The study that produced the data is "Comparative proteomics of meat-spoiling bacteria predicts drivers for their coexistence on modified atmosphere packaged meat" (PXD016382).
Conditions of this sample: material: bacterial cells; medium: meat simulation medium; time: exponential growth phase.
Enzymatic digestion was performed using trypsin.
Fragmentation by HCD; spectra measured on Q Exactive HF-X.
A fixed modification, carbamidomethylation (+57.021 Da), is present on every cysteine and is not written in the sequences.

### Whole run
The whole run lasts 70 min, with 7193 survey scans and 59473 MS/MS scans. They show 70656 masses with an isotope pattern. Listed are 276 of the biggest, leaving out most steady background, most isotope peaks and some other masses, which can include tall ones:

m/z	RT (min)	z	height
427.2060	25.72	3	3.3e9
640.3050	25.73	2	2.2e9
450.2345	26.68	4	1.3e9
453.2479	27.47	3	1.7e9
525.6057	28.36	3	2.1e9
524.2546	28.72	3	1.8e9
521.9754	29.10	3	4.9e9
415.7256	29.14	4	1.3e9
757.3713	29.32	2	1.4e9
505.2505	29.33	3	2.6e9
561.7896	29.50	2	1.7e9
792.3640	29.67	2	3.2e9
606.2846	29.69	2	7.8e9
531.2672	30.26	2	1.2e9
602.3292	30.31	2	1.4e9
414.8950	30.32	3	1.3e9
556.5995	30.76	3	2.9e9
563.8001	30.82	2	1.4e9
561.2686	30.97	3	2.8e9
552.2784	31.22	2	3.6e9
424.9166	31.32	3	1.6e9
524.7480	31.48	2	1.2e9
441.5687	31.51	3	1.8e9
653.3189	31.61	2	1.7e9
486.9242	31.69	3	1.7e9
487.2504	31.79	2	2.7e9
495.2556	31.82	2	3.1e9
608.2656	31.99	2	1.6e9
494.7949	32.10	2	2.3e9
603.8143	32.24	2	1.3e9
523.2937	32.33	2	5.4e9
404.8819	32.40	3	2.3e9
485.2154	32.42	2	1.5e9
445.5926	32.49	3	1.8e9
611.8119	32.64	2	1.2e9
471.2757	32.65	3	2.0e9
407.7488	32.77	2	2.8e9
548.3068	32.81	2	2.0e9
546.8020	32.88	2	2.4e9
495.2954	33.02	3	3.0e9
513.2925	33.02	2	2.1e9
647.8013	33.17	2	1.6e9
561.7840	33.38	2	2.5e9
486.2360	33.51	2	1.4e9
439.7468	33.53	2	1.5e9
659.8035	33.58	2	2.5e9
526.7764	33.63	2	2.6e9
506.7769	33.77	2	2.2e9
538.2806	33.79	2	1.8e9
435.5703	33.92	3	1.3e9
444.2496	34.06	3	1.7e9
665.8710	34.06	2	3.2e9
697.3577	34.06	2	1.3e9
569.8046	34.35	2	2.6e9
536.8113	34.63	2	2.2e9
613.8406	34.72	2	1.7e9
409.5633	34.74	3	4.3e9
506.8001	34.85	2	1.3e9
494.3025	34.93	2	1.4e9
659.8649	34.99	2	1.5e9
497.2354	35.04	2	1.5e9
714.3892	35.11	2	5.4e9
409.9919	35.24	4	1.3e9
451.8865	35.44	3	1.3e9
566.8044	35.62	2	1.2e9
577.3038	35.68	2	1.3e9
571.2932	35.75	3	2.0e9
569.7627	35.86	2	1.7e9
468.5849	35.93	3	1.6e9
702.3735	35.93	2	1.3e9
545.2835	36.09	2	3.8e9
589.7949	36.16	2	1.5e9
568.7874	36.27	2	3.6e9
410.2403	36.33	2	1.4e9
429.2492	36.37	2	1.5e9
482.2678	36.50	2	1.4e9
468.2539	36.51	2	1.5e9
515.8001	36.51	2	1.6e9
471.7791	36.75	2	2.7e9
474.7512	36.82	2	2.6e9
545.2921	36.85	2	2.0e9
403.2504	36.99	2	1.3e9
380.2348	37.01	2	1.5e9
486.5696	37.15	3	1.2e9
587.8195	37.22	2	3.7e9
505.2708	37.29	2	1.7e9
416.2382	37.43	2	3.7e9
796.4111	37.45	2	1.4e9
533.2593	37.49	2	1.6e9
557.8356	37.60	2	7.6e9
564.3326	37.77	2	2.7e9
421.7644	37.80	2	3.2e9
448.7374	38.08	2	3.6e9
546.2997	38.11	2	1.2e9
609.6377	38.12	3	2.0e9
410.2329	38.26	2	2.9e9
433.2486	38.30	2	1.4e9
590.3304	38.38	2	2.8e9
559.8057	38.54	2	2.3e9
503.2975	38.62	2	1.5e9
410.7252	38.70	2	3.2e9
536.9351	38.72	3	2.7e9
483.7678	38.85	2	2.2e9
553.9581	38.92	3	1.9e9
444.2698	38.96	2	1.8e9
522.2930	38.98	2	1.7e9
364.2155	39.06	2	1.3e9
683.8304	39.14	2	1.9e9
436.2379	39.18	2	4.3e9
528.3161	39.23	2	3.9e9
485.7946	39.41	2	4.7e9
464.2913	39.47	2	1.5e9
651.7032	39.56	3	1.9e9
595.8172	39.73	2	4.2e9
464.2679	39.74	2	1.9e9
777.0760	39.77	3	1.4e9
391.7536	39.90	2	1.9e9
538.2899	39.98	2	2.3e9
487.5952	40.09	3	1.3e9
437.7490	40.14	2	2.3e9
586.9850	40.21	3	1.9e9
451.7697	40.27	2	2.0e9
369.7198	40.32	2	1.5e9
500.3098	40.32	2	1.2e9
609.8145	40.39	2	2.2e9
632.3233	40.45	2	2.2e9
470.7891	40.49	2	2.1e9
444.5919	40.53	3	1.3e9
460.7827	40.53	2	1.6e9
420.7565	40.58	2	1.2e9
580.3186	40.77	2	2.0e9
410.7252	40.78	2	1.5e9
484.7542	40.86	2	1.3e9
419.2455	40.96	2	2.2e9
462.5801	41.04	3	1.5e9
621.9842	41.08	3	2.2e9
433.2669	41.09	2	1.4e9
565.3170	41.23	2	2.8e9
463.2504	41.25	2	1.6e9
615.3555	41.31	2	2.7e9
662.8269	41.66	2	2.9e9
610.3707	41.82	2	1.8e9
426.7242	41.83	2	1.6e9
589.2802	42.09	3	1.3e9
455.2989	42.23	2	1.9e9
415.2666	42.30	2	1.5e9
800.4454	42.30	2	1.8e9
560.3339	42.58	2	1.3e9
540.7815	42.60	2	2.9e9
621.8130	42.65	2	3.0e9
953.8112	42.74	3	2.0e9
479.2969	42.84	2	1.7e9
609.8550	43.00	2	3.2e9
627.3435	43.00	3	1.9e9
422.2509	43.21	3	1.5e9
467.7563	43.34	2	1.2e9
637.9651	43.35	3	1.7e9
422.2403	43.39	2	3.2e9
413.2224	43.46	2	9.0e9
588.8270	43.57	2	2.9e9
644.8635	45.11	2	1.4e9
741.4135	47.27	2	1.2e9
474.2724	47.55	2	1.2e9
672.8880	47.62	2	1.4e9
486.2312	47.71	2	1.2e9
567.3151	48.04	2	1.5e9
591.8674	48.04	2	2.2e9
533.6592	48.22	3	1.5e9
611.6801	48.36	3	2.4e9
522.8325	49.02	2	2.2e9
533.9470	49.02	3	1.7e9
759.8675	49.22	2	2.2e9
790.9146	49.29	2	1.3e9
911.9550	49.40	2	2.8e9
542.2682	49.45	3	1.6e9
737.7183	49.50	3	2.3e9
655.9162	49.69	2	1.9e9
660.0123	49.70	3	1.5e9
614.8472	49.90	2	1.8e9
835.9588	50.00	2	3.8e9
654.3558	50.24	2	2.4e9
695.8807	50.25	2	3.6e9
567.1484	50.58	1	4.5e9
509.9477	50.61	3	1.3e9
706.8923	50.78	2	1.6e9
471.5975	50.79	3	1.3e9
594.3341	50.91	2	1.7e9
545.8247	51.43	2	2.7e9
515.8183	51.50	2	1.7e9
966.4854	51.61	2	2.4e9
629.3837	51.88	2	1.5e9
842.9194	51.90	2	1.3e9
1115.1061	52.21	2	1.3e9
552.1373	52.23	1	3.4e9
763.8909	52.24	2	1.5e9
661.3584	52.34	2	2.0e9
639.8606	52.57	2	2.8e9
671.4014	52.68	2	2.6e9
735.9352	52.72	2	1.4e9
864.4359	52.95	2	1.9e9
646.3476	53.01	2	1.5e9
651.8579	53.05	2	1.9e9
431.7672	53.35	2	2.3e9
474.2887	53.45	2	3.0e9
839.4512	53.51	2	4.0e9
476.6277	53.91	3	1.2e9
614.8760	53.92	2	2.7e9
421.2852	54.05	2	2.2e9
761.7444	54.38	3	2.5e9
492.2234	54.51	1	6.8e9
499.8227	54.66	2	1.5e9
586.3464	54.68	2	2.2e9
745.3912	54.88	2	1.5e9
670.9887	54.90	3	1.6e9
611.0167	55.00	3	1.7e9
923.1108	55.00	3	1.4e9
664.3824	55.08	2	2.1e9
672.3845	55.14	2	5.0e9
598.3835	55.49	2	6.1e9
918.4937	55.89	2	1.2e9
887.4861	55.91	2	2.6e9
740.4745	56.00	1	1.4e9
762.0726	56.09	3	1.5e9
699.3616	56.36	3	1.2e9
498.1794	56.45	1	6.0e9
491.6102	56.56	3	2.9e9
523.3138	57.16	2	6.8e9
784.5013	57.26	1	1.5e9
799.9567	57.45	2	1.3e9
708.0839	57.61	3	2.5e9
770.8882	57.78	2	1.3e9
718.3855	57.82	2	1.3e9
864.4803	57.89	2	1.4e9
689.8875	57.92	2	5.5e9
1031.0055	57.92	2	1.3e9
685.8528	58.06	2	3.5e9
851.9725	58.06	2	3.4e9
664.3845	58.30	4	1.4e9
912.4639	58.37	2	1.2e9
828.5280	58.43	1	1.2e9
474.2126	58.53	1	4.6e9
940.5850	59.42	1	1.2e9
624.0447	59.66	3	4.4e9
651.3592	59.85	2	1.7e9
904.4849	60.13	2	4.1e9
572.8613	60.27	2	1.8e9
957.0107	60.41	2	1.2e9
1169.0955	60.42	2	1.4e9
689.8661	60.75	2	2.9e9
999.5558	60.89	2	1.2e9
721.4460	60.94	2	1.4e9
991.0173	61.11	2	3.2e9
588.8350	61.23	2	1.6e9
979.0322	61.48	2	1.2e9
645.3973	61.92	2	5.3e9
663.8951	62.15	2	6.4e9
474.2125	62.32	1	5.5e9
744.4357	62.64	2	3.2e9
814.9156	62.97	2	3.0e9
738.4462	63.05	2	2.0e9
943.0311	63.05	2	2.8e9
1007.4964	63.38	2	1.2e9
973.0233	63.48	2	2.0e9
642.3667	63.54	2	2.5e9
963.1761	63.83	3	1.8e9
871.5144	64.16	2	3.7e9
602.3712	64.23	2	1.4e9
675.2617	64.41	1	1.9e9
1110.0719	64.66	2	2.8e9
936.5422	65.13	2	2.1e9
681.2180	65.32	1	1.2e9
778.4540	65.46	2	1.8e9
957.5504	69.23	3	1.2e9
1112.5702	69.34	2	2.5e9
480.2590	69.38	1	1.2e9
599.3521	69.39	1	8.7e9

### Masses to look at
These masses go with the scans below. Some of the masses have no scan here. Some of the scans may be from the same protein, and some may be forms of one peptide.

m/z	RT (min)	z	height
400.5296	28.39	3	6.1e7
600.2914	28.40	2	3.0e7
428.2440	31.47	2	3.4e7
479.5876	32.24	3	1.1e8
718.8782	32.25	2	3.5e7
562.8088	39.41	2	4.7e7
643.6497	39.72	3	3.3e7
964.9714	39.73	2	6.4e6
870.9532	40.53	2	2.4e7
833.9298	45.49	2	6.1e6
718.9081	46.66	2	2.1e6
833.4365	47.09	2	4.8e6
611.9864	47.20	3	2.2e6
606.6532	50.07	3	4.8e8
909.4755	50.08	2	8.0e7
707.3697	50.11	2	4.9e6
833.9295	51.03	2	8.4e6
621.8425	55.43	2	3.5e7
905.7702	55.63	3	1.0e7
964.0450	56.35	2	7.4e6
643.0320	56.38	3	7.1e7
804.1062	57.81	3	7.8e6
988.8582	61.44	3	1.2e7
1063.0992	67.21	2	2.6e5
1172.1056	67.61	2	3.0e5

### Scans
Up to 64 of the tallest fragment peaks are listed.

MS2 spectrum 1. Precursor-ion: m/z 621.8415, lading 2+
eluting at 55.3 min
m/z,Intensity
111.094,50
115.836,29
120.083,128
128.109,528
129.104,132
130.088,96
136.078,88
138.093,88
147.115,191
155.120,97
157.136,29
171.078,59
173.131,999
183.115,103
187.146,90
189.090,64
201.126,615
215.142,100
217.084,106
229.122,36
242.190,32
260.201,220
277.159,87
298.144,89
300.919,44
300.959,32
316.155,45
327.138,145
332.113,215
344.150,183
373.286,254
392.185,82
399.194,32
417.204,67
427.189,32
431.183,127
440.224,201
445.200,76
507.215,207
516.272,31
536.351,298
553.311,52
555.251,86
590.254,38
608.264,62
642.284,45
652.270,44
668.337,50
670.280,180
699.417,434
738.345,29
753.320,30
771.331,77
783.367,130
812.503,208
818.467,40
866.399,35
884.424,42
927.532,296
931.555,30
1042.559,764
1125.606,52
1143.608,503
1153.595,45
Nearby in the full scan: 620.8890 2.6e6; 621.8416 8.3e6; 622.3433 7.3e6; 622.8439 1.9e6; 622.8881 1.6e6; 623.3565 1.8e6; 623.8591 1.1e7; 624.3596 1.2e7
Best hit: VTDDIYYLLK
Posterior probability: 99%
Ion assignments:
m/z 173.131: a2
m/z 1042.559: y8
m/z 201.126: b2
m/z 1143.608: y9
m/z 699.417: y5
m/z 536.351: y4
m/z 927.532: y7
m/z 373.286: y3
m/z 260.201: y2
m/z 332.113: int(TDD)
m/z 812.503: y6
m/z 507.215: int(DDIY)
m/z 440.224: int(IYY)
m/z 147.115: y1
m/z 344.150: int(DDI)
m/z 327.138: int(YY)
m/z 129.104: y1-18
m/z 431.183: b4
m/z 217.084: int(TD)
m/z 183.115: b2-18
m/z 130.088: y1-17
m/z 298.144: b3-18
m/z 136.078: imm Y
m/z 277.159: int(IY)
m/z 555.251: int(DIYY)
m/z 392.185: int(DIY)
m/z 445.200: int(TDDI)
m/z 189.090: int(TD-28)
m/z 553.311: int(IYYL)
m/z 1125.606: y9-18
m/z 316.155: b3
m/z 229.122: int(DI)
m/z 242.190: y2-18

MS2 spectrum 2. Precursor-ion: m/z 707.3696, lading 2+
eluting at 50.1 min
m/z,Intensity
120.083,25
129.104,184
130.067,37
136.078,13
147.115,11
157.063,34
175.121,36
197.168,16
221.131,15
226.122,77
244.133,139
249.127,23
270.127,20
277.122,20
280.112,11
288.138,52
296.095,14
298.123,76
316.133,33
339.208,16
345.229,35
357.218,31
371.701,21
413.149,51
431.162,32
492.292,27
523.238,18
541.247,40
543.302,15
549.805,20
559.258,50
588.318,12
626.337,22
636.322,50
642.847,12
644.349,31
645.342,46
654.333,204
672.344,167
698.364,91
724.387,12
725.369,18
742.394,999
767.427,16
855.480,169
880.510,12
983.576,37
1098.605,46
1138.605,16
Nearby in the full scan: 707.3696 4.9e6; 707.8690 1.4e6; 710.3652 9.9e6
Best hit: EWDKLPGGGEGIR
Posterior probability: 99%
Ion assignments:
m/z 742.394: y8
m/z 654.333: b5-18
m/z 855.480: y9
m/z 672.344: b5
m/z 244.133: int(DK)
m/z 698.364: precursor-18(2+)
m/z 298.123: b2-18
m/z 288.138: a2
m/z 413.149: b3-18
m/z 559.258: b4
m/z 645.342: y7
m/z 1098.605: y11
m/z 541.247: b4-18
m/z 983.576: y10
m/z 175.121: y1
m/z 345.229: y3
m/z 316.133: b2
m/z 431.162: b3
m/z 357.218: int(DKL)
m/z 644.349: a5
m/z 492.292: y10(2+)
m/z 371.701: y8(2+)
m/z 549.805: y11(2+)
m/z 725.369: y8-17
m/z 543.302: int(WDKL)
m/z 724.387: y8-18
m/z 588.318: y6
m/z 642.847: y12(2+)

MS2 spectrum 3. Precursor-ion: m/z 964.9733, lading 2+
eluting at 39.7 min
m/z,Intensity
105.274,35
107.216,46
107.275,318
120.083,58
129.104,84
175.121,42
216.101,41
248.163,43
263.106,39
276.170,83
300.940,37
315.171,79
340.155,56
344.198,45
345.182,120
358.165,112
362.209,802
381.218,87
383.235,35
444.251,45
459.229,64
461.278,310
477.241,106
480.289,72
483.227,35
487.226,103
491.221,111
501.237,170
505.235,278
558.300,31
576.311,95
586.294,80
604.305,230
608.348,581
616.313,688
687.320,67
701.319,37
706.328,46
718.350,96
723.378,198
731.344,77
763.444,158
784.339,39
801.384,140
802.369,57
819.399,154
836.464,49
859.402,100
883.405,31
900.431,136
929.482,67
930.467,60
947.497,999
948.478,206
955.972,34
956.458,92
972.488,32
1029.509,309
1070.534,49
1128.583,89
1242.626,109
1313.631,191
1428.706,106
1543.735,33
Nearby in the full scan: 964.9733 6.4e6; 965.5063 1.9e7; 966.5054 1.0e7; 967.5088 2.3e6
Best hit: KADADWNVGIQDPNETR
Posterior probability: 99%
Ion assignments:
m/z 616.313: y5
m/z 1029.509: y9
m/z 1313.631: b12
m/z 501.237: b5
m/z 900.431: b8
m/z 1242.626: y11
m/z 1428.706: y12
m/z 859.402: y7
m/z 956.458: precursor-17(2+)
m/z 1128.583: y10
m/z 276.170: y2
m/z 315.171: b3
m/z 731.344: y6
m/z 687.320: b6
m/z 1070.534: b10
m/z 175.121: y1
m/z 784.339: b7-17
m/z 483.227: b5-18
m/z 955.972: precursor-18(2+)
m/z 1543.735: y13
m/z 972.488: y8
m/z 883.405: b8-17

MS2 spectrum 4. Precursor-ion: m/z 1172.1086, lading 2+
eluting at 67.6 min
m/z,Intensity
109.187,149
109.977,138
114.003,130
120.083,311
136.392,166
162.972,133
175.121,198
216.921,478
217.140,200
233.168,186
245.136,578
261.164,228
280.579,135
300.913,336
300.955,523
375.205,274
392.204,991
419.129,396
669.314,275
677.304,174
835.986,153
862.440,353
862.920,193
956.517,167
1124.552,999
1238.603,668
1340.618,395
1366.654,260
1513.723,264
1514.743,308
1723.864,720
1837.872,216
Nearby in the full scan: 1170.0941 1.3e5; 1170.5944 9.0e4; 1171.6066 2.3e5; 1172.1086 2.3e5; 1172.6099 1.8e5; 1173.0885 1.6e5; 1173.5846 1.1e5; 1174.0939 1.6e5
Best hit: MIFINPIFQNPTGSIMSFER selected as M+1
Posterior probability: 98%
Ion assignments:
m/z 1124.552: y10
m/z 392.204: b3
m/z 1723.864: y15
m/z 1238.603: y11
m/z 245.136: b2
m/z 862.440: y15(2+)
m/z 120.083: imm F
m/z 669.314: y5
m/z 375.205: int(FIN)
m/z 1513.723: y13
m/z 1366.654: y12
m/z 261.164: int(IF)
m/z 217.140: a2
m/z 175.121: y1
m/z 233.168: int(IF-28)

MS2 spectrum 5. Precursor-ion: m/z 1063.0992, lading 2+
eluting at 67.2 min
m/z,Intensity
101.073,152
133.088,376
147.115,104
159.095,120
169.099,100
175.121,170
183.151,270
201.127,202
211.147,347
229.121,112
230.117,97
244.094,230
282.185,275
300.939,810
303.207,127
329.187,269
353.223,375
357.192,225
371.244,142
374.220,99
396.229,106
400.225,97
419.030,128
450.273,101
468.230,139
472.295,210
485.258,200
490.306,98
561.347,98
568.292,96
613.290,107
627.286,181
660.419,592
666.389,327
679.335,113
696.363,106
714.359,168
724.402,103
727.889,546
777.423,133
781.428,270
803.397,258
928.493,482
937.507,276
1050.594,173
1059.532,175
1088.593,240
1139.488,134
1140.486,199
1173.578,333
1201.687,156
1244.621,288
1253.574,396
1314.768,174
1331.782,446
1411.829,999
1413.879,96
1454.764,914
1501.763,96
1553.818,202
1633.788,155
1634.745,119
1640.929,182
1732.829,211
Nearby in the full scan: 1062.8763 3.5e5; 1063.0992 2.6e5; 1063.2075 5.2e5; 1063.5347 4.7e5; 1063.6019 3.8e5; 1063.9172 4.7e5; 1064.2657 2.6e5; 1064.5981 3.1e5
Best hit: WGLQTQPIINWQPLFGVK
Posterior probability: 99%
Ion assignments:
m/z 1411.829: y12
m/z 660.419: y6
m/z 1088.593: y9
m/z 357.192: b3
m/z 485.258: b4
m/z 1640.929: y14
m/z 1314.768: y11
m/z 714.359: b6
m/z 1201.687: y10
m/z 101.073: imm Q
m/z 468.230: b4-17
m/z 303.207: y3
m/z 159.095: a1
m/z 696.363: b6-18
m/z 147.115: y1
m/z 450.273: y4
m/z 400.225: int(GLQT)
m/z 568.292: b5-18

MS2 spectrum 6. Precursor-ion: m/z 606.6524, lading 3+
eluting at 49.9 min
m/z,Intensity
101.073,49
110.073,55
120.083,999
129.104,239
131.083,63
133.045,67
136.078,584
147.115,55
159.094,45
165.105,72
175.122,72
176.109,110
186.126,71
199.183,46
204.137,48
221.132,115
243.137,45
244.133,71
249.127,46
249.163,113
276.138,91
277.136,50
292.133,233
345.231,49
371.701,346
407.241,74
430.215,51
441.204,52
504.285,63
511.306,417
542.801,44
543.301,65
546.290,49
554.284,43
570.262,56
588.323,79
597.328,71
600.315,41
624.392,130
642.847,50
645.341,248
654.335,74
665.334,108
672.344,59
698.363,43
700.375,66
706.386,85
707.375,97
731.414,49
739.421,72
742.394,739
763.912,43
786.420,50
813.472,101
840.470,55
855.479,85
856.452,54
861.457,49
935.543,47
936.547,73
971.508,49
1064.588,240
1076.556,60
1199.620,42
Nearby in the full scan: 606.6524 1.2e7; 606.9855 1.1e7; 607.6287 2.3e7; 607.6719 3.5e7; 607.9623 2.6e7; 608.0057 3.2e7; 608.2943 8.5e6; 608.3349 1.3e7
Compared with scan 2, the neutral mass is about 404.21 Da heavier. The peaks in common include that scan's y1, y3, y6, y7, y8, y8(2+), y9 and y12(2+). Moved by the same mass: scan 2's b5 to 1076.556 (b9 here).
Best hit: GAYIEWDKLPGGGEGIR
Posterior probability: 90%
Ion assignments:
m/z 742.394: y8
m/z 136.078: imm Y
m/z 371.701: y8(2+)
m/z 645.341: y7
m/z 292.133: b3
m/z 707.375: y13(2+)
m/z 855.479: y9
m/z 588.323: y6
m/z 175.122: y1
m/z 543.301: int(WDKL)
m/z 1076.556: b9
m/z 430.215: int(WDK)
m/z 642.847: y12(2+)
m/z 345.231: y3
m/z 101.073: a2
m/z 159.094: imm W
m/z 763.912: y14(2+)
m/z 698.363: y13-18(2+)

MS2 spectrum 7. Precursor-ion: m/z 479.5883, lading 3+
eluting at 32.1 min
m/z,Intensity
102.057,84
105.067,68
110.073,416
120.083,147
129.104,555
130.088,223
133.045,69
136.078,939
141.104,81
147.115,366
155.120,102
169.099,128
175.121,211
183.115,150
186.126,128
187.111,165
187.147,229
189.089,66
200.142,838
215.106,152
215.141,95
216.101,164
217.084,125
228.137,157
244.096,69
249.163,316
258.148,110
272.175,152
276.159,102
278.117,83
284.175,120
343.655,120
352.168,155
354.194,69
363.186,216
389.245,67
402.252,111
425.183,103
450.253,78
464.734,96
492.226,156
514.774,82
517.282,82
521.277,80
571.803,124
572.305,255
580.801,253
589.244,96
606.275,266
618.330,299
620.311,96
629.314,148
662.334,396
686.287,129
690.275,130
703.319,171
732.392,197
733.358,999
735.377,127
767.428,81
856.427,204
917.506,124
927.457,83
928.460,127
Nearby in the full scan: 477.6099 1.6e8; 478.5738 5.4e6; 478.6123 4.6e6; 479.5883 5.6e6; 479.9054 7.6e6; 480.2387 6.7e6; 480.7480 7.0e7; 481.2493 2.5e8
Best hit: IYNEGKEDVLEK
Posterior probability: 99%
Ion assignments:
m/z 136.078: imm Y
m/z 129.104: y1-18
m/z 662.334: y11(2+)
m/z 147.115: y1
m/z 249.163: a2
m/z 580.801: y10(2+)
m/z 130.088: y1-17
m/z 732.392: y6
m/z 917.506: y8
m/z 258.148: y2-18
m/z 276.159: y2
m/z 102.057: imm E
m/z 514.774: y9-18(2+)
m/z 450.253: y8-18(2+)
m/z 389.245: y3

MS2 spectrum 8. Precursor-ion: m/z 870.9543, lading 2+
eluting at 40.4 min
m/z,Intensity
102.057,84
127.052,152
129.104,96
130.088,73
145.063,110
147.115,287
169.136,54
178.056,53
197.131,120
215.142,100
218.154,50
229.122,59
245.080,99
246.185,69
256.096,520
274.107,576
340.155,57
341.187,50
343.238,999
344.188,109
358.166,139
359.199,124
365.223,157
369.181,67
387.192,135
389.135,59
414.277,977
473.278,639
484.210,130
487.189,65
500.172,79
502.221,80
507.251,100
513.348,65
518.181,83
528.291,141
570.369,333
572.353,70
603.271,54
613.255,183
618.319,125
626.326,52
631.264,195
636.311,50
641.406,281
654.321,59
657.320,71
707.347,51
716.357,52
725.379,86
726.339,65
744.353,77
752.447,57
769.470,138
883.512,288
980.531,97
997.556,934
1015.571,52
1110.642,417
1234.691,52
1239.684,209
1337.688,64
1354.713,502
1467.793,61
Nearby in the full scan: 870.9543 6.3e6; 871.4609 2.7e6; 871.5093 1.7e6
Best hit: GSEIDEINNQAGVAPVK
Posterior probability: 99%
Ion assignments:
m/z 343.238: y3
m/z 414.277: y4
m/z 997.556: y10
m/z 274.107: b3
m/z 256.096: b3-18
m/z 1354.713: y13
m/z 1110.642: y11
m/z 570.369: y6
m/z 883.512: y9
m/z 147.115: y1
m/z 641.406: y7
m/z 1239.684: y12
m/z 631.264: b6
m/z 613.255: b6-18
m/z 127.052: b2-18
m/z 358.166: int(EID)
m/z 769.470: y8
m/z 387.192: b4
m/z 484.210: b5-18
m/z 359.199: a4
m/z 197.131: int(PV)
m/z 145.063: b2
m/z 245.080: int(DE)
m/z 980.531: y10-17
m/z 129.104: y1-18
m/z 102.057: imm E
m/z 502.221: b5
m/z 744.353: b7
m/z 130.088: y1-17
m/z 246.185: y2
m/z 369.181: b4-18
m/z 726.339: b7-18
m/z 513.348: y5
m/z 1337.688: y13-17
m/z 1467.793: y14
m/z 229.122: int(ID)
m/z 340.155: int(EID-18)
m/z 752.447: y8-17
m/z 169.136: int(PV-28)
m/z 603.271: a6
m/z 716.357: a7

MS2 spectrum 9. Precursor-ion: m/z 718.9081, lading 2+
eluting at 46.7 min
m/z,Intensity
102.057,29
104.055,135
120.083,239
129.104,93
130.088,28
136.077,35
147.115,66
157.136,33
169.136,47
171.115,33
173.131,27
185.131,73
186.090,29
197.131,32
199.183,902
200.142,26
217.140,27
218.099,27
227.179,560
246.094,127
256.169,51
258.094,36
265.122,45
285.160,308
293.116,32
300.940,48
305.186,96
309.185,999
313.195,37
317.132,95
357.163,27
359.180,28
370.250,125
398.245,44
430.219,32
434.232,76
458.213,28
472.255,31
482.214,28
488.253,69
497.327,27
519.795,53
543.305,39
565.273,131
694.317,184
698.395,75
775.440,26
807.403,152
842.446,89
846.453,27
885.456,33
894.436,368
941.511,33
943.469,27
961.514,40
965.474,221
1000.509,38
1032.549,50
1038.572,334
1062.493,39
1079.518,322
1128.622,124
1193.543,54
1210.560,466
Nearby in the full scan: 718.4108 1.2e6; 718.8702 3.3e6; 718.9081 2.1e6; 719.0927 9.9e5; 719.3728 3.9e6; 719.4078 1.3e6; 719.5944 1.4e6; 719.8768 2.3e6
Best hit: IGNLPVGSPIPSER selected as M+1
Posterior probability: 85%
Ion assignments:
m/z 1038.572: y10
m/z 285.160: b3
m/z 370.250: a4
m/z 842.446: y8
m/z 698.395: y6
m/z 488.253: y4
m/z 519.795: y10(2+)
m/z 398.245: b4
m/z 171.115: b2
m/z 941.511: y9
m/z 102.057: imm E

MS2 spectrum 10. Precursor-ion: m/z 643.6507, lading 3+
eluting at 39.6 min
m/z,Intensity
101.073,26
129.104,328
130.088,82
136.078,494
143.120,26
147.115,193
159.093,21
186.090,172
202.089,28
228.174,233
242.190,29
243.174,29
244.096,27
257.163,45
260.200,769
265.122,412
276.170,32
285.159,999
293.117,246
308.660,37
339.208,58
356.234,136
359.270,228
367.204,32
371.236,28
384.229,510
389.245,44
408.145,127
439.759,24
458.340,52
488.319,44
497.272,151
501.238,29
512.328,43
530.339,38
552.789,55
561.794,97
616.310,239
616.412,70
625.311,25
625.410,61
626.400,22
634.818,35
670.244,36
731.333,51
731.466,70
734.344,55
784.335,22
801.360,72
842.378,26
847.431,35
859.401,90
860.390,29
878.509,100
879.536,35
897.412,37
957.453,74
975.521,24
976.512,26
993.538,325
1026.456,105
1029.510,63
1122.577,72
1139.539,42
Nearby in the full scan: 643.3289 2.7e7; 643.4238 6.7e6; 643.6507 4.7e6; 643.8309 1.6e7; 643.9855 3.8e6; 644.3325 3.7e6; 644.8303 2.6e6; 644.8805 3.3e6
Same neutral mass as scan 3, at another charge and at about the same time. Shared peaks include scan 3's b5, y2, y5, y6, y7 and y9.
Best hit: KADADWNVGIQDPNETR
Posterior probability: 90%
Ion assignments:
m/z 616.310: y5
m/z 859.401: y7
m/z 957.453: b9
m/z 801.360: b7
m/z 1029.510: y9
m/z 731.333: y6
m/z 308.660: y5(2+)
m/z 276.170: y2
m/z 501.238: b5
m/z 101.073: imm Q
m/z 842.378: y7-17
m/z 784.335: b7-17
m/z 159.093: imm W
Likely co-fragmented peptide: YEDFDKVELK (2+, m/z 643.33): y1 147.115, y2 260.200, b2 293.117, y3 389.245, b3 408.145, y5 616.412, b5 670.244, y7 878.509, b7 897.412, y8 993.538, b8 1026.456, y9 1122.577, b9 1139.539

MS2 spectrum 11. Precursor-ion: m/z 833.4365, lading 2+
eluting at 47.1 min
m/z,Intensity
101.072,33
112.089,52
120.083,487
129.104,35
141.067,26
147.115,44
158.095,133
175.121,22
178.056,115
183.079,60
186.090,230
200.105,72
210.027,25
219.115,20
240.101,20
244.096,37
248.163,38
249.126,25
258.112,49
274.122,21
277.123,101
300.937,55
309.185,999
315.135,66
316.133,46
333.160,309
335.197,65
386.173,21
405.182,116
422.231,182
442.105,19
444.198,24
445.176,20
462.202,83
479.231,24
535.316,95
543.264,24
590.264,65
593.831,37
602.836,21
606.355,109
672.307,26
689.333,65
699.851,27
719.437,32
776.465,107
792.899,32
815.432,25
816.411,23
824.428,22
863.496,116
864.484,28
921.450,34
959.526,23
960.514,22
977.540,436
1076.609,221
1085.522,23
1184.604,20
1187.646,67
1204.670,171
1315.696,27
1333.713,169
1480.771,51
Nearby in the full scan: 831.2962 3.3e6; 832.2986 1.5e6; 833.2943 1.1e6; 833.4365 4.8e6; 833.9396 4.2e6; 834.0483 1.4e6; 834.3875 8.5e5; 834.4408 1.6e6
Best hit: NAFEQVNSGLALSSTK
Posterior probability: 99%
Ion assignments:
m/z 120.083: imm F
m/z 977.540: y10
m/z 333.160: b3
m/z 186.090: b2
m/z 1076.609: y11
m/z 422.231: y4
m/z 1204.670: y12
m/z 1333.713: y13
m/z 158.095: a2
m/z 405.182: int(FEQ)
m/z 863.496: y9
m/z 606.355: y6
m/z 776.465: y8
m/z 277.123: int(FE)
m/z 535.316: y5
m/z 462.202: b4
m/z 1187.646: y12-17
m/z 590.264: b5
m/z 335.197: y3
m/z 689.333: b6
m/z 258.112: int(EQ)
m/z 316.133: b3-17
m/z 147.115: y1
m/z 248.163: y2
m/z 593.831: y12-18(2+)
m/z 129.104: y1-18
m/z 101.072: imm Q
m/z 719.437: y7
m/z 1315.696: y13-18
m/z 672.307: b6-17
m/z 249.126: int(FE-28)
m/z 444.198: b4-18
m/z 959.526: y10-18
m/z 824.428: precursor-18(2+)
m/z 960.514: y10-17
m/z 602.836: y12(2+)
m/z 240.101: int(EQ-18)
m/z 219.115: int(AF)
m/z 445.176: b4-17

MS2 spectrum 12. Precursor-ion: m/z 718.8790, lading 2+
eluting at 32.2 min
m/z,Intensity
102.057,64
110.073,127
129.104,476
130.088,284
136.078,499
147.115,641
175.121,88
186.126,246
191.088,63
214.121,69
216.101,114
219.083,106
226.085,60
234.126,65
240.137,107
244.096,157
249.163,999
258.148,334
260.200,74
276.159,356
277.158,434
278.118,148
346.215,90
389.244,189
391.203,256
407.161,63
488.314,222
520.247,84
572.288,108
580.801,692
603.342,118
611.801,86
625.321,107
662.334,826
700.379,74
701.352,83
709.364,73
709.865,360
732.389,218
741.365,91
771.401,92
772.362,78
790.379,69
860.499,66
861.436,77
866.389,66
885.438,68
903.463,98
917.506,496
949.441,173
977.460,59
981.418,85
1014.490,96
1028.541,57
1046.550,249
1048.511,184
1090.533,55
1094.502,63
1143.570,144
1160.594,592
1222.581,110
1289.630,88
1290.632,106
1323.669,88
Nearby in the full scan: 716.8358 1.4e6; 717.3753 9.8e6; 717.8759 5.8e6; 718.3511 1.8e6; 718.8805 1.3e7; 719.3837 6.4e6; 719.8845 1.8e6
The same neutral mass as scan 7, in a different charge state and at about the same time. The peaks in common include scan 7's y1, y2, y3, y6, y8, y10(2+) and y11(2+).
Best hit: IYNEGKEDVLEK
Posterior probability: 99%
Ion assignments:
m/z 249.163: a2
m/z 662.334: y11(2+)
m/z 580.801: y10(2+)
m/z 147.115: y1
m/z 1160.594: y10
m/z 136.078: imm Y
m/z 917.506: y8
m/z 129.104: y1-18
m/z 277.158: b2
m/z 709.865: precursor-18(2+)
m/z 276.159: y2
m/z 258.148: y2-18
m/z 130.088: y1-17
m/z 391.203: b3
m/z 1046.550: y9
m/z 186.126: int(GK)
m/z 488.314: y4
m/z 732.389: y6
m/z 389.244: y3
m/z 1048.511: b9
m/z 949.441: b8
m/z 244.096: int(NE)
m/z 278.118: int(YN)
m/z 603.342: y5
m/z 216.101: int(NE-28)
m/z 1290.632: b11
m/z 1323.669: y11
m/z 520.247: b4
m/z 102.057: imm E
m/z 407.161: int(YNE)
m/z 226.085: int(NE-18)
m/z 1028.541: y9-18

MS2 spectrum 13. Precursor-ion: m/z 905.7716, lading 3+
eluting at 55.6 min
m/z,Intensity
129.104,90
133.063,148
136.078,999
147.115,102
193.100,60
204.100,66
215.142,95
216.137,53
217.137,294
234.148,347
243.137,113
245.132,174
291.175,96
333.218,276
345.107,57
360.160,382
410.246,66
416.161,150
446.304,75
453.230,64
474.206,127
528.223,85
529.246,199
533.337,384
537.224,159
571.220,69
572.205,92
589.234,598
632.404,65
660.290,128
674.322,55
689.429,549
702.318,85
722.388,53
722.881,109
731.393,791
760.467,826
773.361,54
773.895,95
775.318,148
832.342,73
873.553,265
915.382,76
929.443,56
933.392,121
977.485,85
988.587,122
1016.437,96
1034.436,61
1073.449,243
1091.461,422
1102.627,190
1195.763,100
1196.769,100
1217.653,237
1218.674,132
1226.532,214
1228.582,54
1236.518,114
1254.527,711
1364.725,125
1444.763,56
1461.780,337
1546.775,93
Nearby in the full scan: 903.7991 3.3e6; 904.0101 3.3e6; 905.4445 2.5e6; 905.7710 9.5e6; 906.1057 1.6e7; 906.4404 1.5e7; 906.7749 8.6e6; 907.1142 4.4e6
Best hit: YDHLMDGTTGYPFDNDIAGVSIVSK
Posterior probability: 99%
Ion assignments:
m/z 136.078: imm Y
m/z 760.467: y8
m/z 731.393: y14(2+)
m/z 1254.527: b11
m/z 589.234: int(PFDND)
m/z 689.429: y7
m/z 1091.461: b10
m/z 533.337: y5
m/z 360.160: int(PFD)
m/z 234.148: y2
m/z 1461.780: y14
m/z 217.137: int(PF-28)
m/z 333.218: y3
m/z 873.553: y9
m/z 1073.449: b10-18
m/z 1217.653: y12
m/z 1226.532: a11
m/z 529.246: b4
m/z 1102.627: y11
m/z 245.132: int(PF)
m/z 537.224: b10-18(2+)
m/z 416.161: b3
m/z 775.318: b6
m/z 660.290: b5
m/z 474.206: int(PFDN)
m/z 1364.725: y13
m/z 988.587: y10
m/z 933.392: b8
m/z 1236.518: b11-18
m/z 722.881: y14-17(2+)
m/z 147.115: y1
m/z 1016.437: b9-18
m/z 215.142: y4-17(2+)
m/z 129.104: y1-18
m/z 702.318: int(PFDNDI)
m/z 915.382: b8-18
m/z 446.304: y4
m/z 832.342: b7
m/z 632.404: y6
m/z 1034.436: b9
m/z 345.107: int(DND)
m/z 1444.763: y14-17
m/z 216.137: y2-18
m/z 722.388: y14-18(2+)

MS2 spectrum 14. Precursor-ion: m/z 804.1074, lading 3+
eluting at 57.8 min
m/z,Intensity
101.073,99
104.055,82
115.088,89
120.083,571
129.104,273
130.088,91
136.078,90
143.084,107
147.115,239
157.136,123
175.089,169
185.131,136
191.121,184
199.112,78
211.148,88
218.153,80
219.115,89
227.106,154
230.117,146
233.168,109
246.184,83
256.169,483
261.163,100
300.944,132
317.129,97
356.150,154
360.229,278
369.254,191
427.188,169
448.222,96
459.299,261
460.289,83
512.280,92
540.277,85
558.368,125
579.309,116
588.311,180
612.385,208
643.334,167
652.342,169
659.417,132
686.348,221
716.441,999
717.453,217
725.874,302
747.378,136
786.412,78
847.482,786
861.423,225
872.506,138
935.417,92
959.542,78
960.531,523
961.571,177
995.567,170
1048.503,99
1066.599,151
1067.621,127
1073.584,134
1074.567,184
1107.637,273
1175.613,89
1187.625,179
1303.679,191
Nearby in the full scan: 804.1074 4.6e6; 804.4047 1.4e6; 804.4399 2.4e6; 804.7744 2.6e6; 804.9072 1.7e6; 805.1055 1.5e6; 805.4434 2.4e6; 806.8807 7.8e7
Best hit: AAILKDPYSDTQFLMGTVVNVK
Posterior probability: 99%
Ion assignments:
m/z 716.441: y7
m/z 847.482: y8
m/z 120.083: imm F
m/z 256.169: b3
m/z 725.874: b13(2+)
m/z 360.229: y3
m/z 129.104: y1-18
m/z 1107.637: y10
m/z 459.299: y4
m/z 147.115: y1
m/z 612.385: b6
m/z 1303.679: b12
m/z 369.254: b4
m/z 1074.567: b10
m/z 588.311: b11(2+)
m/z 652.342: b12(2+)
m/z 643.334: b12-18(2+)
m/z 230.117: int(TQ)
m/z 872.506: b8
m/z 185.131: int(AI)
m/z 659.417: y6
m/z 558.368: y5
m/z 157.136: int(AI-28)
m/z 579.309: b11-18(2+)
m/z 233.168: int(FL-28)
m/z 143.084: b2
m/z 261.163: int(FL)
m/z 101.073: imm Q
m/z 130.088: y1-17
m/z 136.078: imm Y
m/z 1175.613: b11
m/z 115.088: a2
m/z 246.184: y2
m/z 104.055: imm M
m/z 959.542: b9

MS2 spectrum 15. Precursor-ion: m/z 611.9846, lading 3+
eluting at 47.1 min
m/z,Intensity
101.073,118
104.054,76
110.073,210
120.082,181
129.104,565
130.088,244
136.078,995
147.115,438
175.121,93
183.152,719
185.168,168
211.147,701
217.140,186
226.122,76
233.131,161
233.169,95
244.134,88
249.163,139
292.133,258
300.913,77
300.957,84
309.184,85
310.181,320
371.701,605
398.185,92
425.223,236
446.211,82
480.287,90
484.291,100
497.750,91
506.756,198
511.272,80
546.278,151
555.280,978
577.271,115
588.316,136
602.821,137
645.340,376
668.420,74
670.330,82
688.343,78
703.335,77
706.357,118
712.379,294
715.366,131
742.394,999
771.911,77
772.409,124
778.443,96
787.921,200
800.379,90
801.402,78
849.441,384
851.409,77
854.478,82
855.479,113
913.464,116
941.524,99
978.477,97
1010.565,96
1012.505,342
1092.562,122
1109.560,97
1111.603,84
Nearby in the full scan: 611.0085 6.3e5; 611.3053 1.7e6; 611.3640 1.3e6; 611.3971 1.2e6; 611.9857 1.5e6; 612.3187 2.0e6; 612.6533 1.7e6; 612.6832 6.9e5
Best hit: GAYIEW(ox)DKLPGGGEGIR
Posterior probability: 40%
Ion assignments:
m/z 742.394: y8
m/z 136.078: imm Y
m/z 371.701: y8(2+)
m/z 645.340: y7
m/z 292.133: b3
m/z 588.316: y6
m/z 715.366: y13(2+)
m/z 772.409: y14(2+)+i
m/z 101.073: a2
m/z 706.357: y13-18(2+)
m/z 855.479: y9
m/z 175.121: y1
m/z 446.211: int(W(ox)DK)
m/z 771.911: y14(2+)

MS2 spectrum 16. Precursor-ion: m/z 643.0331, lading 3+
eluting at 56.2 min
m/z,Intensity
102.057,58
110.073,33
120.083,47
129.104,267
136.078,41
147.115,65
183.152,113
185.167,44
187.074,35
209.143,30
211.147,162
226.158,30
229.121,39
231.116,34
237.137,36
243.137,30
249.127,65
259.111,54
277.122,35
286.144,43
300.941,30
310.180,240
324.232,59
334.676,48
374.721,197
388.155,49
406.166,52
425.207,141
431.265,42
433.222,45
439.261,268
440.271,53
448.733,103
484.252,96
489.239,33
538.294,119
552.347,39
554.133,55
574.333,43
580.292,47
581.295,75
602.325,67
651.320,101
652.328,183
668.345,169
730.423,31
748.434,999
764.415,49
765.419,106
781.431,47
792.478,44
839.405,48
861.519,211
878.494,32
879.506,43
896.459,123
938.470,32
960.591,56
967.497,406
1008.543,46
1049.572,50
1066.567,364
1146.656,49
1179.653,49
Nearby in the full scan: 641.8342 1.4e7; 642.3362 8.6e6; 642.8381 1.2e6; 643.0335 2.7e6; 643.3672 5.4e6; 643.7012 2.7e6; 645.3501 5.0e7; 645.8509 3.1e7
Best hit: KPAQNEIDAVLPLIDYK
Posterior probability: 99%
Ion assignments:
m/z 748.434: y6
m/z 967.497: b9
m/z 1066.567: b10
m/z 439.261: int(PLID)
m/z 129.104: y1-18
m/z 310.180: y2
m/z 861.519: y7
m/z 374.721: y6(2+)
m/z 668.345: b6
m/z 211.147: int(LP)
m/z 425.207: y3
m/z 896.459: b8
m/z 538.294: y4
m/z 183.152: int(LP-28)
m/z 448.733: b8(2+)
m/z 651.320: b6-17
m/z 484.252: b9(2+)
m/z 602.325: int(PLIDY)
m/z 147.115: y1
m/z 324.232: int(LPL)
m/z 102.057: imm E
m/z 960.591: y8
m/z 1179.653: b11
m/z 1146.656: y10
m/z 334.676: b6(2+)
m/z 781.431: b7
m/z 286.144: int(DAV)
m/z 431.265: y7(2+)
m/z 136.078: imm Y
m/z 229.121: int(ID)
m/z 187.074: int(DA)
m/z 730.423: y6-18
m/z 243.137: int(EI)
m/z 226.158: b2
Likely co-fragmented peptide: EFELIAFGNSR (2+, m/z 641.83): b2 277.122, b3 406.166, y4 433.222, y5 580.292, y7 764.415

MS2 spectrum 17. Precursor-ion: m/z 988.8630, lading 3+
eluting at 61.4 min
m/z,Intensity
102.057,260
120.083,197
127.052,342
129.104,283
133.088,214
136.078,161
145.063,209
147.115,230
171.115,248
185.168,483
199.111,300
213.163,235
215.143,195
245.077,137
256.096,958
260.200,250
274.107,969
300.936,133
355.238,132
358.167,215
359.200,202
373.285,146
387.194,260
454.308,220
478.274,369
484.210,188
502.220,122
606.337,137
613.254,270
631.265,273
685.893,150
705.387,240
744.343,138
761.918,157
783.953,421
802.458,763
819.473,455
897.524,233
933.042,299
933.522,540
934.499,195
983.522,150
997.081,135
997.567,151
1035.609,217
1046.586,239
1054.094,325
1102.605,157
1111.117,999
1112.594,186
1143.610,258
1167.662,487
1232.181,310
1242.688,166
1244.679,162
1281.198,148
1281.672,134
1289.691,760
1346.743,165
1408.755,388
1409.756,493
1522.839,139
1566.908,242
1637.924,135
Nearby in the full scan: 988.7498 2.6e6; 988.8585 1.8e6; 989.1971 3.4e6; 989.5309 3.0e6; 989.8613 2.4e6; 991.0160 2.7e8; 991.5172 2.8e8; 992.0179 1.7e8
Against scan 8, this peptide measures about 1223.67 Da heavier. Recurring here: scan 8's b2, b3, b4, b5, b6, b7 and y1. Shifted by that mass: scan 8's y3 to 1566.908 (y13 here), y4 to 1637.924 (y14 here).
Best hit: GSEIDEINNQAGVAPVKVTDDIYYLLK
Posterior probability: 99%
Ion assignments:
m/z 1111.117: y20(2+)
m/z 274.107: b3
m/z 256.096: b3-18
m/z 1289.691: y23(2+)
m/z 1167.662: y21(2+)
m/z 819.473: y14(2+)
m/z 783.953: y13(2+)
m/z 127.052: b2-18
m/z 1054.094: y19(2+)
m/z 1232.181: y22(2+)
m/z 933.042: y17(2+)
m/z 129.104: y1-18
m/z 631.265: b6
m/z 613.254: b6-18
m/z 102.057: imm E
m/z 387.194: b4
m/z 1143.610: y9
m/z 260.200: y2
m/z 171.115: int(VA)
m/z 1566.908: y13
m/z 897.524: y16(2+)
m/z 147.115: y1
m/z 358.167: int(EID)
m/z 145.063: b2
m/z 359.200: a4
m/z 484.210: b5-18
m/z 1242.688: y10
m/z 136.078: imm Y
m/z 1102.605: y20-17(2+)
m/z 685.893: y11(2+)
m/z 1281.198: y23-17(2+)
m/z 373.285: y3
m/z 744.343: b7
m/z 997.081: y18(2+)
m/z 1637.924: y14
m/z 502.220: b5

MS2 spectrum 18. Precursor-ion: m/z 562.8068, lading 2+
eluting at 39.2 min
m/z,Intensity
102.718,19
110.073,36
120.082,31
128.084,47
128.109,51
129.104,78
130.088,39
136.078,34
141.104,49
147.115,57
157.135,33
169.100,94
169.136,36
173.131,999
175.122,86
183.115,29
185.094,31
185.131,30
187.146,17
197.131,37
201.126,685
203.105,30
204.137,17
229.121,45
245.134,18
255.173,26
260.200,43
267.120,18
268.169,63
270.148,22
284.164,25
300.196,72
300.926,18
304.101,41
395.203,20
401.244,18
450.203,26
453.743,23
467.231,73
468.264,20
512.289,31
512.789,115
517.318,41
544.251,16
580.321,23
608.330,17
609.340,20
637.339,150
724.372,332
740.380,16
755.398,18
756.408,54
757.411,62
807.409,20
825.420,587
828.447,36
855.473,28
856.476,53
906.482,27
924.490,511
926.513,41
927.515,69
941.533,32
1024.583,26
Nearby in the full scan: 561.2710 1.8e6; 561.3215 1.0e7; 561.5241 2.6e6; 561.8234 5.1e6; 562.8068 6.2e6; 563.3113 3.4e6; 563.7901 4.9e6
Best hit: SIVTSGIYER
Posterior probability: 99%
Ion assignments:
m/z 173.131: a2
m/z 201.126: b2
m/z 825.420: y7
m/z 924.490: y8
m/z 724.372: y6
m/z 637.339: y5
m/z 175.122: y1
m/z 467.231: y3
m/z 300.196: b3
m/z 136.078: imm Y
m/z 183.115: b2-18
m/z 906.482: y8-18
m/z 450.203: y3-17
m/z 580.321: y4
m/z 453.743: y8-18(2+)
m/z 807.409: y7-18
m/z 401.244: b4

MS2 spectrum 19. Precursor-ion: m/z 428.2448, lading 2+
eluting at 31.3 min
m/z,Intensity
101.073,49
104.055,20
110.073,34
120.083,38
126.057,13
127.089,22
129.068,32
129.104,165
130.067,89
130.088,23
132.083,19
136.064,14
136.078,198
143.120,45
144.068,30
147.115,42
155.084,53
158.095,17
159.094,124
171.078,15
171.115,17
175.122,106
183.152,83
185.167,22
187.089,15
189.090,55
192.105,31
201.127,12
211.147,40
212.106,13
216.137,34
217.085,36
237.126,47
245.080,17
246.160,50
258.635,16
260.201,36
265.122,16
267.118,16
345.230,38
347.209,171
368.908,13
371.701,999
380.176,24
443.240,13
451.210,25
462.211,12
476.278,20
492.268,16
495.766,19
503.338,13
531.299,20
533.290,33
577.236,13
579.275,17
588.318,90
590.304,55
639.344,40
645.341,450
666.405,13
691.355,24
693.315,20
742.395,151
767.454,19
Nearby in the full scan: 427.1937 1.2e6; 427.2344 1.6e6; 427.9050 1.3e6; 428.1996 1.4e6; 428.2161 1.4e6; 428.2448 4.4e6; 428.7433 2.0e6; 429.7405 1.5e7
Compared with scan 2, this peptide measures about 558.25 Da lighter. Recurring here: scan 2's y1, y3, y6, y7, y8 and y8(2+).
Best hit: LPGGGEGIR
Posterior probability: 99%
Ion assignments:
m/z 371.701: y8(2+)
m/z 645.341: y7
m/z 742.395: y8
m/z 175.122: y1
m/z 588.318: y6
m/z 183.152: a2
m/z 155.084: int(PG)
m/z 143.120: int(GI-28)
m/z 211.147: b2
m/z 345.230: y3
m/z 127.089: int(PG-28)
m/z 531.299: y5
m/z 171.115: int(GI)
m/z 158.095: y1-17
m/z 212.106: int(PGG)

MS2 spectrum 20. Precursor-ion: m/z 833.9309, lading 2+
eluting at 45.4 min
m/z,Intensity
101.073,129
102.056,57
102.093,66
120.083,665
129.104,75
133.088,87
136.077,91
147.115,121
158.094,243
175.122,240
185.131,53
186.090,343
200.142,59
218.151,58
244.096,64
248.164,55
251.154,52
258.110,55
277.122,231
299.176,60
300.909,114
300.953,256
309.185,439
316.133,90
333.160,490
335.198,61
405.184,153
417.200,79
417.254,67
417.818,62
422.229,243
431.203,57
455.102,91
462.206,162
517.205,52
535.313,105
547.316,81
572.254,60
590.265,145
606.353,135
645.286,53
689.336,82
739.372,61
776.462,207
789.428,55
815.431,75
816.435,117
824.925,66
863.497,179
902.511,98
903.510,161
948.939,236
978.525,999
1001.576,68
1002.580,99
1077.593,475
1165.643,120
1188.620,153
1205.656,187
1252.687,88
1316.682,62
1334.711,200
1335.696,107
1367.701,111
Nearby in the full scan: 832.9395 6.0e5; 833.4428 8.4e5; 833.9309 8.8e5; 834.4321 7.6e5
Against scan 11, this peptide measures about 0.99 Da heavier. The peaks in common include scan 11's y1, y2, y3, y4, y5, y6, y8 and y9. Moved by the same mass: scan 11's y10 to 978.525, y11 to 1077.593, y12 to 1205.656, y13 to 1334.711.
Best hit: NAFEQVN(deam)SGLALSSTK
Posterior probability: 99%
Ion assignments:
m/z 978.525: y10
m/z 120.083: imm F
m/z 333.160: b3
m/z 1077.593: y11
m/z 186.090: b2
m/z 158.094: a2
m/z 422.229: y4
m/z 277.122: int(FE)
m/z 776.462: y8
m/z 1334.711: y13
m/z 1205.656: y12
m/z 863.497: y9
m/z 462.206: b4
m/z 1188.620: y12-17
m/z 405.184: int(FEQ)
m/z 590.265: b5
m/z 606.353: y6
m/z 101.073: imm Q
m/z 147.115: y1
m/z 535.313: y5
m/z 316.133: b3-17
m/z 689.336: b6
m/z 129.104: y1-18
m/z 824.925: precursor-18(2+)
m/z 1316.682: y13-18
m/z 335.198: y3
m/z 572.254: b5-18
m/z 102.056: imm E
m/z 258.110: int(EQ)
m/z 248.164: y2
m/z 185.131: int(LA)

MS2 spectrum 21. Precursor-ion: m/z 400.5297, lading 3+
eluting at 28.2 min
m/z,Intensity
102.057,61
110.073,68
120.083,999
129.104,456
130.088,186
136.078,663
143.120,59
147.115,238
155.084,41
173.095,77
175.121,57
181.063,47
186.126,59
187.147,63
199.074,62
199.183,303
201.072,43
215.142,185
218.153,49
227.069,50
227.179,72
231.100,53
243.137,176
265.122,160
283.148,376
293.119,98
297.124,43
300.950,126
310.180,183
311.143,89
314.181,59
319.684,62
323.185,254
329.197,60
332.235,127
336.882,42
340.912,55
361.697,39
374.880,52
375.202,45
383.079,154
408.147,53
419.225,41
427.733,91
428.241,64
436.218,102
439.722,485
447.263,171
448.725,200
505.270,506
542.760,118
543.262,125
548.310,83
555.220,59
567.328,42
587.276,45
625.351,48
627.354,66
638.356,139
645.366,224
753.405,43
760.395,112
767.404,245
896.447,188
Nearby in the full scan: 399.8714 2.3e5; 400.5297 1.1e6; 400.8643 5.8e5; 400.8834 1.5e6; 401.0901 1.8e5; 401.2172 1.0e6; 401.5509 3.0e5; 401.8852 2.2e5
Best hit: FYEDPTDGKK
Posterior probability: 99%
Ion assignments:
m/z 120.083: imm F
m/z 136.078: imm Y
m/z 129.104: y1-18
m/z 283.148: a2
m/z 323.185: y6(2+)
m/z 147.115: y1
m/z 645.366: y6
m/z 130.088: y1-17
m/z 447.263: y4
m/z 265.122: int(YE-28)
m/z 332.235: y3
m/z 760.395: y7
m/z 436.218: y8-18(2+)
m/z 293.119: int(YE)
m/z 311.143: b2
m/z 548.310: y5
m/z 627.354: y6-18
m/z 102.057: imm E
m/z 555.220: b4
m/z 314.181: y6-18(2+)
m/z 186.126: int(GK)
m/z 408.147: int(YED)

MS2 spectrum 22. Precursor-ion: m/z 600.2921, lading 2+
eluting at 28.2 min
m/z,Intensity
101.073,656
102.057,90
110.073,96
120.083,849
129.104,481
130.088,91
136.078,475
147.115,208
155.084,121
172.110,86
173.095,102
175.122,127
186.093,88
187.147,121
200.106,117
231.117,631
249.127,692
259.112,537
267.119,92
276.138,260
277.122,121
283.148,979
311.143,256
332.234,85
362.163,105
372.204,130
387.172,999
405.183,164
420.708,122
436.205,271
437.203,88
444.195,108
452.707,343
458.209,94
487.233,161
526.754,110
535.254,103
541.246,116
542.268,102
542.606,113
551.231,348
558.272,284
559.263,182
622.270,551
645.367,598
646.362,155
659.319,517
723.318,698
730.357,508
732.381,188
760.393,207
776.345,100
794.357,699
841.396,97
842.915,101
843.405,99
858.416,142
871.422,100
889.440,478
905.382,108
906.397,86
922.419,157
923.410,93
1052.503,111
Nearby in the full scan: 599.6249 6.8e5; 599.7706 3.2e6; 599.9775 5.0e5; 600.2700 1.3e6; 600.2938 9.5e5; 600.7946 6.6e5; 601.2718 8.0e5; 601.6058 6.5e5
Same neutral mass as scan 21, at another charge and at about the same time. Recurring here: that scan's b2, y1, y3, y6 and y7.
Best hit: FYEDPTDGKK
Posterior probability: 99%
Ion assignments:
m/z 283.148: a2
m/z 120.083: imm F
m/z 645.367: y6
m/z 129.104: y1-18
m/z 889.440: y8
m/z 136.078: imm Y
m/z 311.143: b2
m/z 147.115: y1
m/z 760.393: y7
m/z 1052.503: y9
m/z 526.754: y9(2+)
m/z 871.422: y8-18
m/z 130.088: y1-17
m/z 102.057: imm E
m/z 332.234: y3
Likely co-fragmented peptide: EFQATADNM(ox)R (2+, m/z 599.77): y1 175.122, b2 277.122, b3 405.183, y3 436.205, y4 551.231, y5 622.270, y6 723.318, y7 794.357, y8 922.419

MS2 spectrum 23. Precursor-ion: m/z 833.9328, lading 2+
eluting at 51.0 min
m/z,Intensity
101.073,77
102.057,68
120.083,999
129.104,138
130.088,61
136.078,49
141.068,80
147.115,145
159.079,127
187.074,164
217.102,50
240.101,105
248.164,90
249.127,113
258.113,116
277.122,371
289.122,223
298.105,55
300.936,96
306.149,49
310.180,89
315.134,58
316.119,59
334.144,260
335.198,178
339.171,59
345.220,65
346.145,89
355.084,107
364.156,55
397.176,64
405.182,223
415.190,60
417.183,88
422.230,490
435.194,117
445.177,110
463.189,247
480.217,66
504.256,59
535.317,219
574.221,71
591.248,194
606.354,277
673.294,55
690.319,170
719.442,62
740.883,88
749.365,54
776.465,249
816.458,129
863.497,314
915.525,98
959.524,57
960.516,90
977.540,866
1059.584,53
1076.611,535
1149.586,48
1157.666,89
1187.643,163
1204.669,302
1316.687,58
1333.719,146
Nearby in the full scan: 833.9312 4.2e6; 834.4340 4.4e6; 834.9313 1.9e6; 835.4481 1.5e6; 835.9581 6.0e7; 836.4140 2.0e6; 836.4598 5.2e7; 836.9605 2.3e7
Same precursor as scan 20, but 6 min later. A modification may sit on another residue here, which would move the fragments between the two sites. Recurring here: scan 20's y1, y2, y3, y4, y5, y6, y8 and y9.
Best hit: N(deam)AFEQVNSGLALSSTK
Posterior probability: 98%
Ion assignments:
m/z 120.083: imm F
m/z 977.540: y10
m/z 1076.611: y11
m/z 422.230: y4
m/z 277.122: int(FE)
m/z 863.497: y9
m/z 1204.669: y12
m/z 606.354: y6
m/z 334.144: b3
m/z 776.465: y8
m/z 463.189: b4
m/z 405.182: int(FEQ)
m/z 535.317: y5
m/z 591.248: b5
m/z 335.198: y3
m/z 690.319: b6
m/z 187.074: b2
m/z 1187.643: y12-17
m/z 1333.719: y13
m/z 147.115: y1
m/z 129.104: y1-18
m/z 159.079: a2
m/z 435.194: a4
m/z 258.113: int(EQ)
m/z 249.127: int(FE-28)
m/z 445.177: b4-18
m/z 240.101: int(EQ-18)
m/z 248.164: y2
m/z 960.516: y10-17
m/z 101.073: imm Q
m/z 574.221: b5-17
m/z 102.057: imm E
m/z 719.442: y7
m/z 130.088: y1-17
m/z 504.256: int(FEQV)
m/z 1316.687: y13-17
m/z 959.524: y10-18
m/z 673.294: b6-17
m/z 1059.584: y11-17
m/z 306.149: a3

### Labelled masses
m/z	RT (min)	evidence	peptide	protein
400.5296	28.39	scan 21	FYEDPTDGKK	FAD:protein FMN transferase (A0A7Z8D0H8)
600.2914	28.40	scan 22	FYEDPTDGKK	FAD:protein FMN transferase (A0A7Z8D0H8)
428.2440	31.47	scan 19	LPGGGEGIR	PTS system mannose/fructose/sorbose family transporter subunit IID (A0AAW8RFJ0)
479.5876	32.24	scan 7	IYNEGKEDVLEK	FAD:protein FMN transferase (A0A7Z8D0H8)
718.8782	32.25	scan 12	IYNEGKEDVLEK	FAD:protein FMN transferase (A0A7Z8D0H8)
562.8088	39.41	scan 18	SIVTSGIYER	FAD:protein FMN transferase (A0A7Z8D0H8)
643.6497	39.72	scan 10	KADADWNVGIQDPNETR	FAD:protein FMN transferase (A0A7Z8D0H8)
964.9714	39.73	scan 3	KADADWNVGIQDPNETR	FAD:protein FMN transferase (A0A7Z8D0H8)
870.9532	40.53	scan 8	GSEIDEINNQAGVAPVK	FAD:protein FMN transferase (A0A7Z8D0H8)
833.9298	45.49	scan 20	NAFEQVN(deam)SGLALSSTK	PTS system mannose/fructose/sorbose family transporter subunit IID (A0AAW8RFJ0)
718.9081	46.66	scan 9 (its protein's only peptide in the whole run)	IGNLPVGSPIPSER selected as M+1	GntR family transcriptional regulator (A0A7Z8G4I8) (rests on one peptide)
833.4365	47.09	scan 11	NAFEQVNSGLALSSTK	PTS system mannose/fructose/sorbose family transporter subunit IID (A0AAW8RFJ0)
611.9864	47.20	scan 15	GAYIEW(ox)DKLPGGGEGIR (only a guess)	PTS system mannose/fructose/sorbose family transporter subunit IID (A0AAW8RFJ0), if the peptide is right
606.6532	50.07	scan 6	GAYIEWDKLPGGGEGIR	PTS system mannose/fructose/sorbose family transporter subunit IID (A0AAW8RFJ0)
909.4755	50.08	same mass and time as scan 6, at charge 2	GAYIEWDKLPGGGEGIR	PTS system mannose/fructose/sorbose family transporter subunit IID (A0AAW8RFJ0)
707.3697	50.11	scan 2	EWDKLPGGGEGIR	PTS system mannose/fructose/sorbose family transporter subunit IID (A0AAW8RFJ0)
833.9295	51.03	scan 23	N(deam)AFEQVNSGLALSSTK	PTS system mannose/fructose/sorbose family transporter subunit IID (A0AAW8RFJ0)
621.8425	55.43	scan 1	VTDDIYYLLK	FAD:protein FMN transferase (A0A7Z8D0H8)
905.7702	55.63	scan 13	YDHLMDGTTGYPFDNDIAGVSIVSK	FAD:protein FMN transferase (A0A7Z8D0H8)
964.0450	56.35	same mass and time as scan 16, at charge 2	KPAQNEIDAVLPLIDYK	FAD:protein FMN transferase (A0A7Z8D0H8)
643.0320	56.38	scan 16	KPAQNEIDAVLPLIDYK	FAD:protein FMN transferase (A0A7Z8D0H8)
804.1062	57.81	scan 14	AAILKDPYSDTQFLMGTVVNVK	FAD:protein FMN transferase (A0A7Z8D0H8)
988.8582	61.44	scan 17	GSEIDEINNQAGVAPVKVTDDIYYLLK	FAD:protein FMN transferase (A0A7Z8D0H8)
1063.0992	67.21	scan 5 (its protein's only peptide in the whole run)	WGLQTQPIINWQPLFGVK	GntR family transcriptional regulator (A0A7Z8G4I8) (rests on one peptide)
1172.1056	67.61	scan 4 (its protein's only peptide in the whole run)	MIFINPIFQNPTGSIMSFER selected as M+1	GntR family transcriptional regulator (A0A7Z8G4I8) (rests on one peptide)

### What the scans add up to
- Scans 1, 3, 7, 8, 10, 12, 13, 14, 16, 17, 18, 21 and 22: 10 peptides of FAD:protein FMN transferase (CKN69_03475, A0A7Z8D0H8). These scans cover residues 31-64, 82-108, 141-157, 220-236 and 249-293 of its 360 residues.
- Scans 2, 6, 11, 19, 20 and 23: 4 peptides of PTS system mannose/fructose/sorbose family transporter subunit IID (MX635_12645, A0AAW8RFJ0). These scans cover residues 219-251 of its 305 residues. Scan 15 may belong here too.
- Scans 4, 5 and 9: 3 peptides of GntR family transcriptional regulator (CKN69_06215, A0A7Z8G4I8). These scans cover residues 28-41, 82-99 and 258-277 of its 465 residues.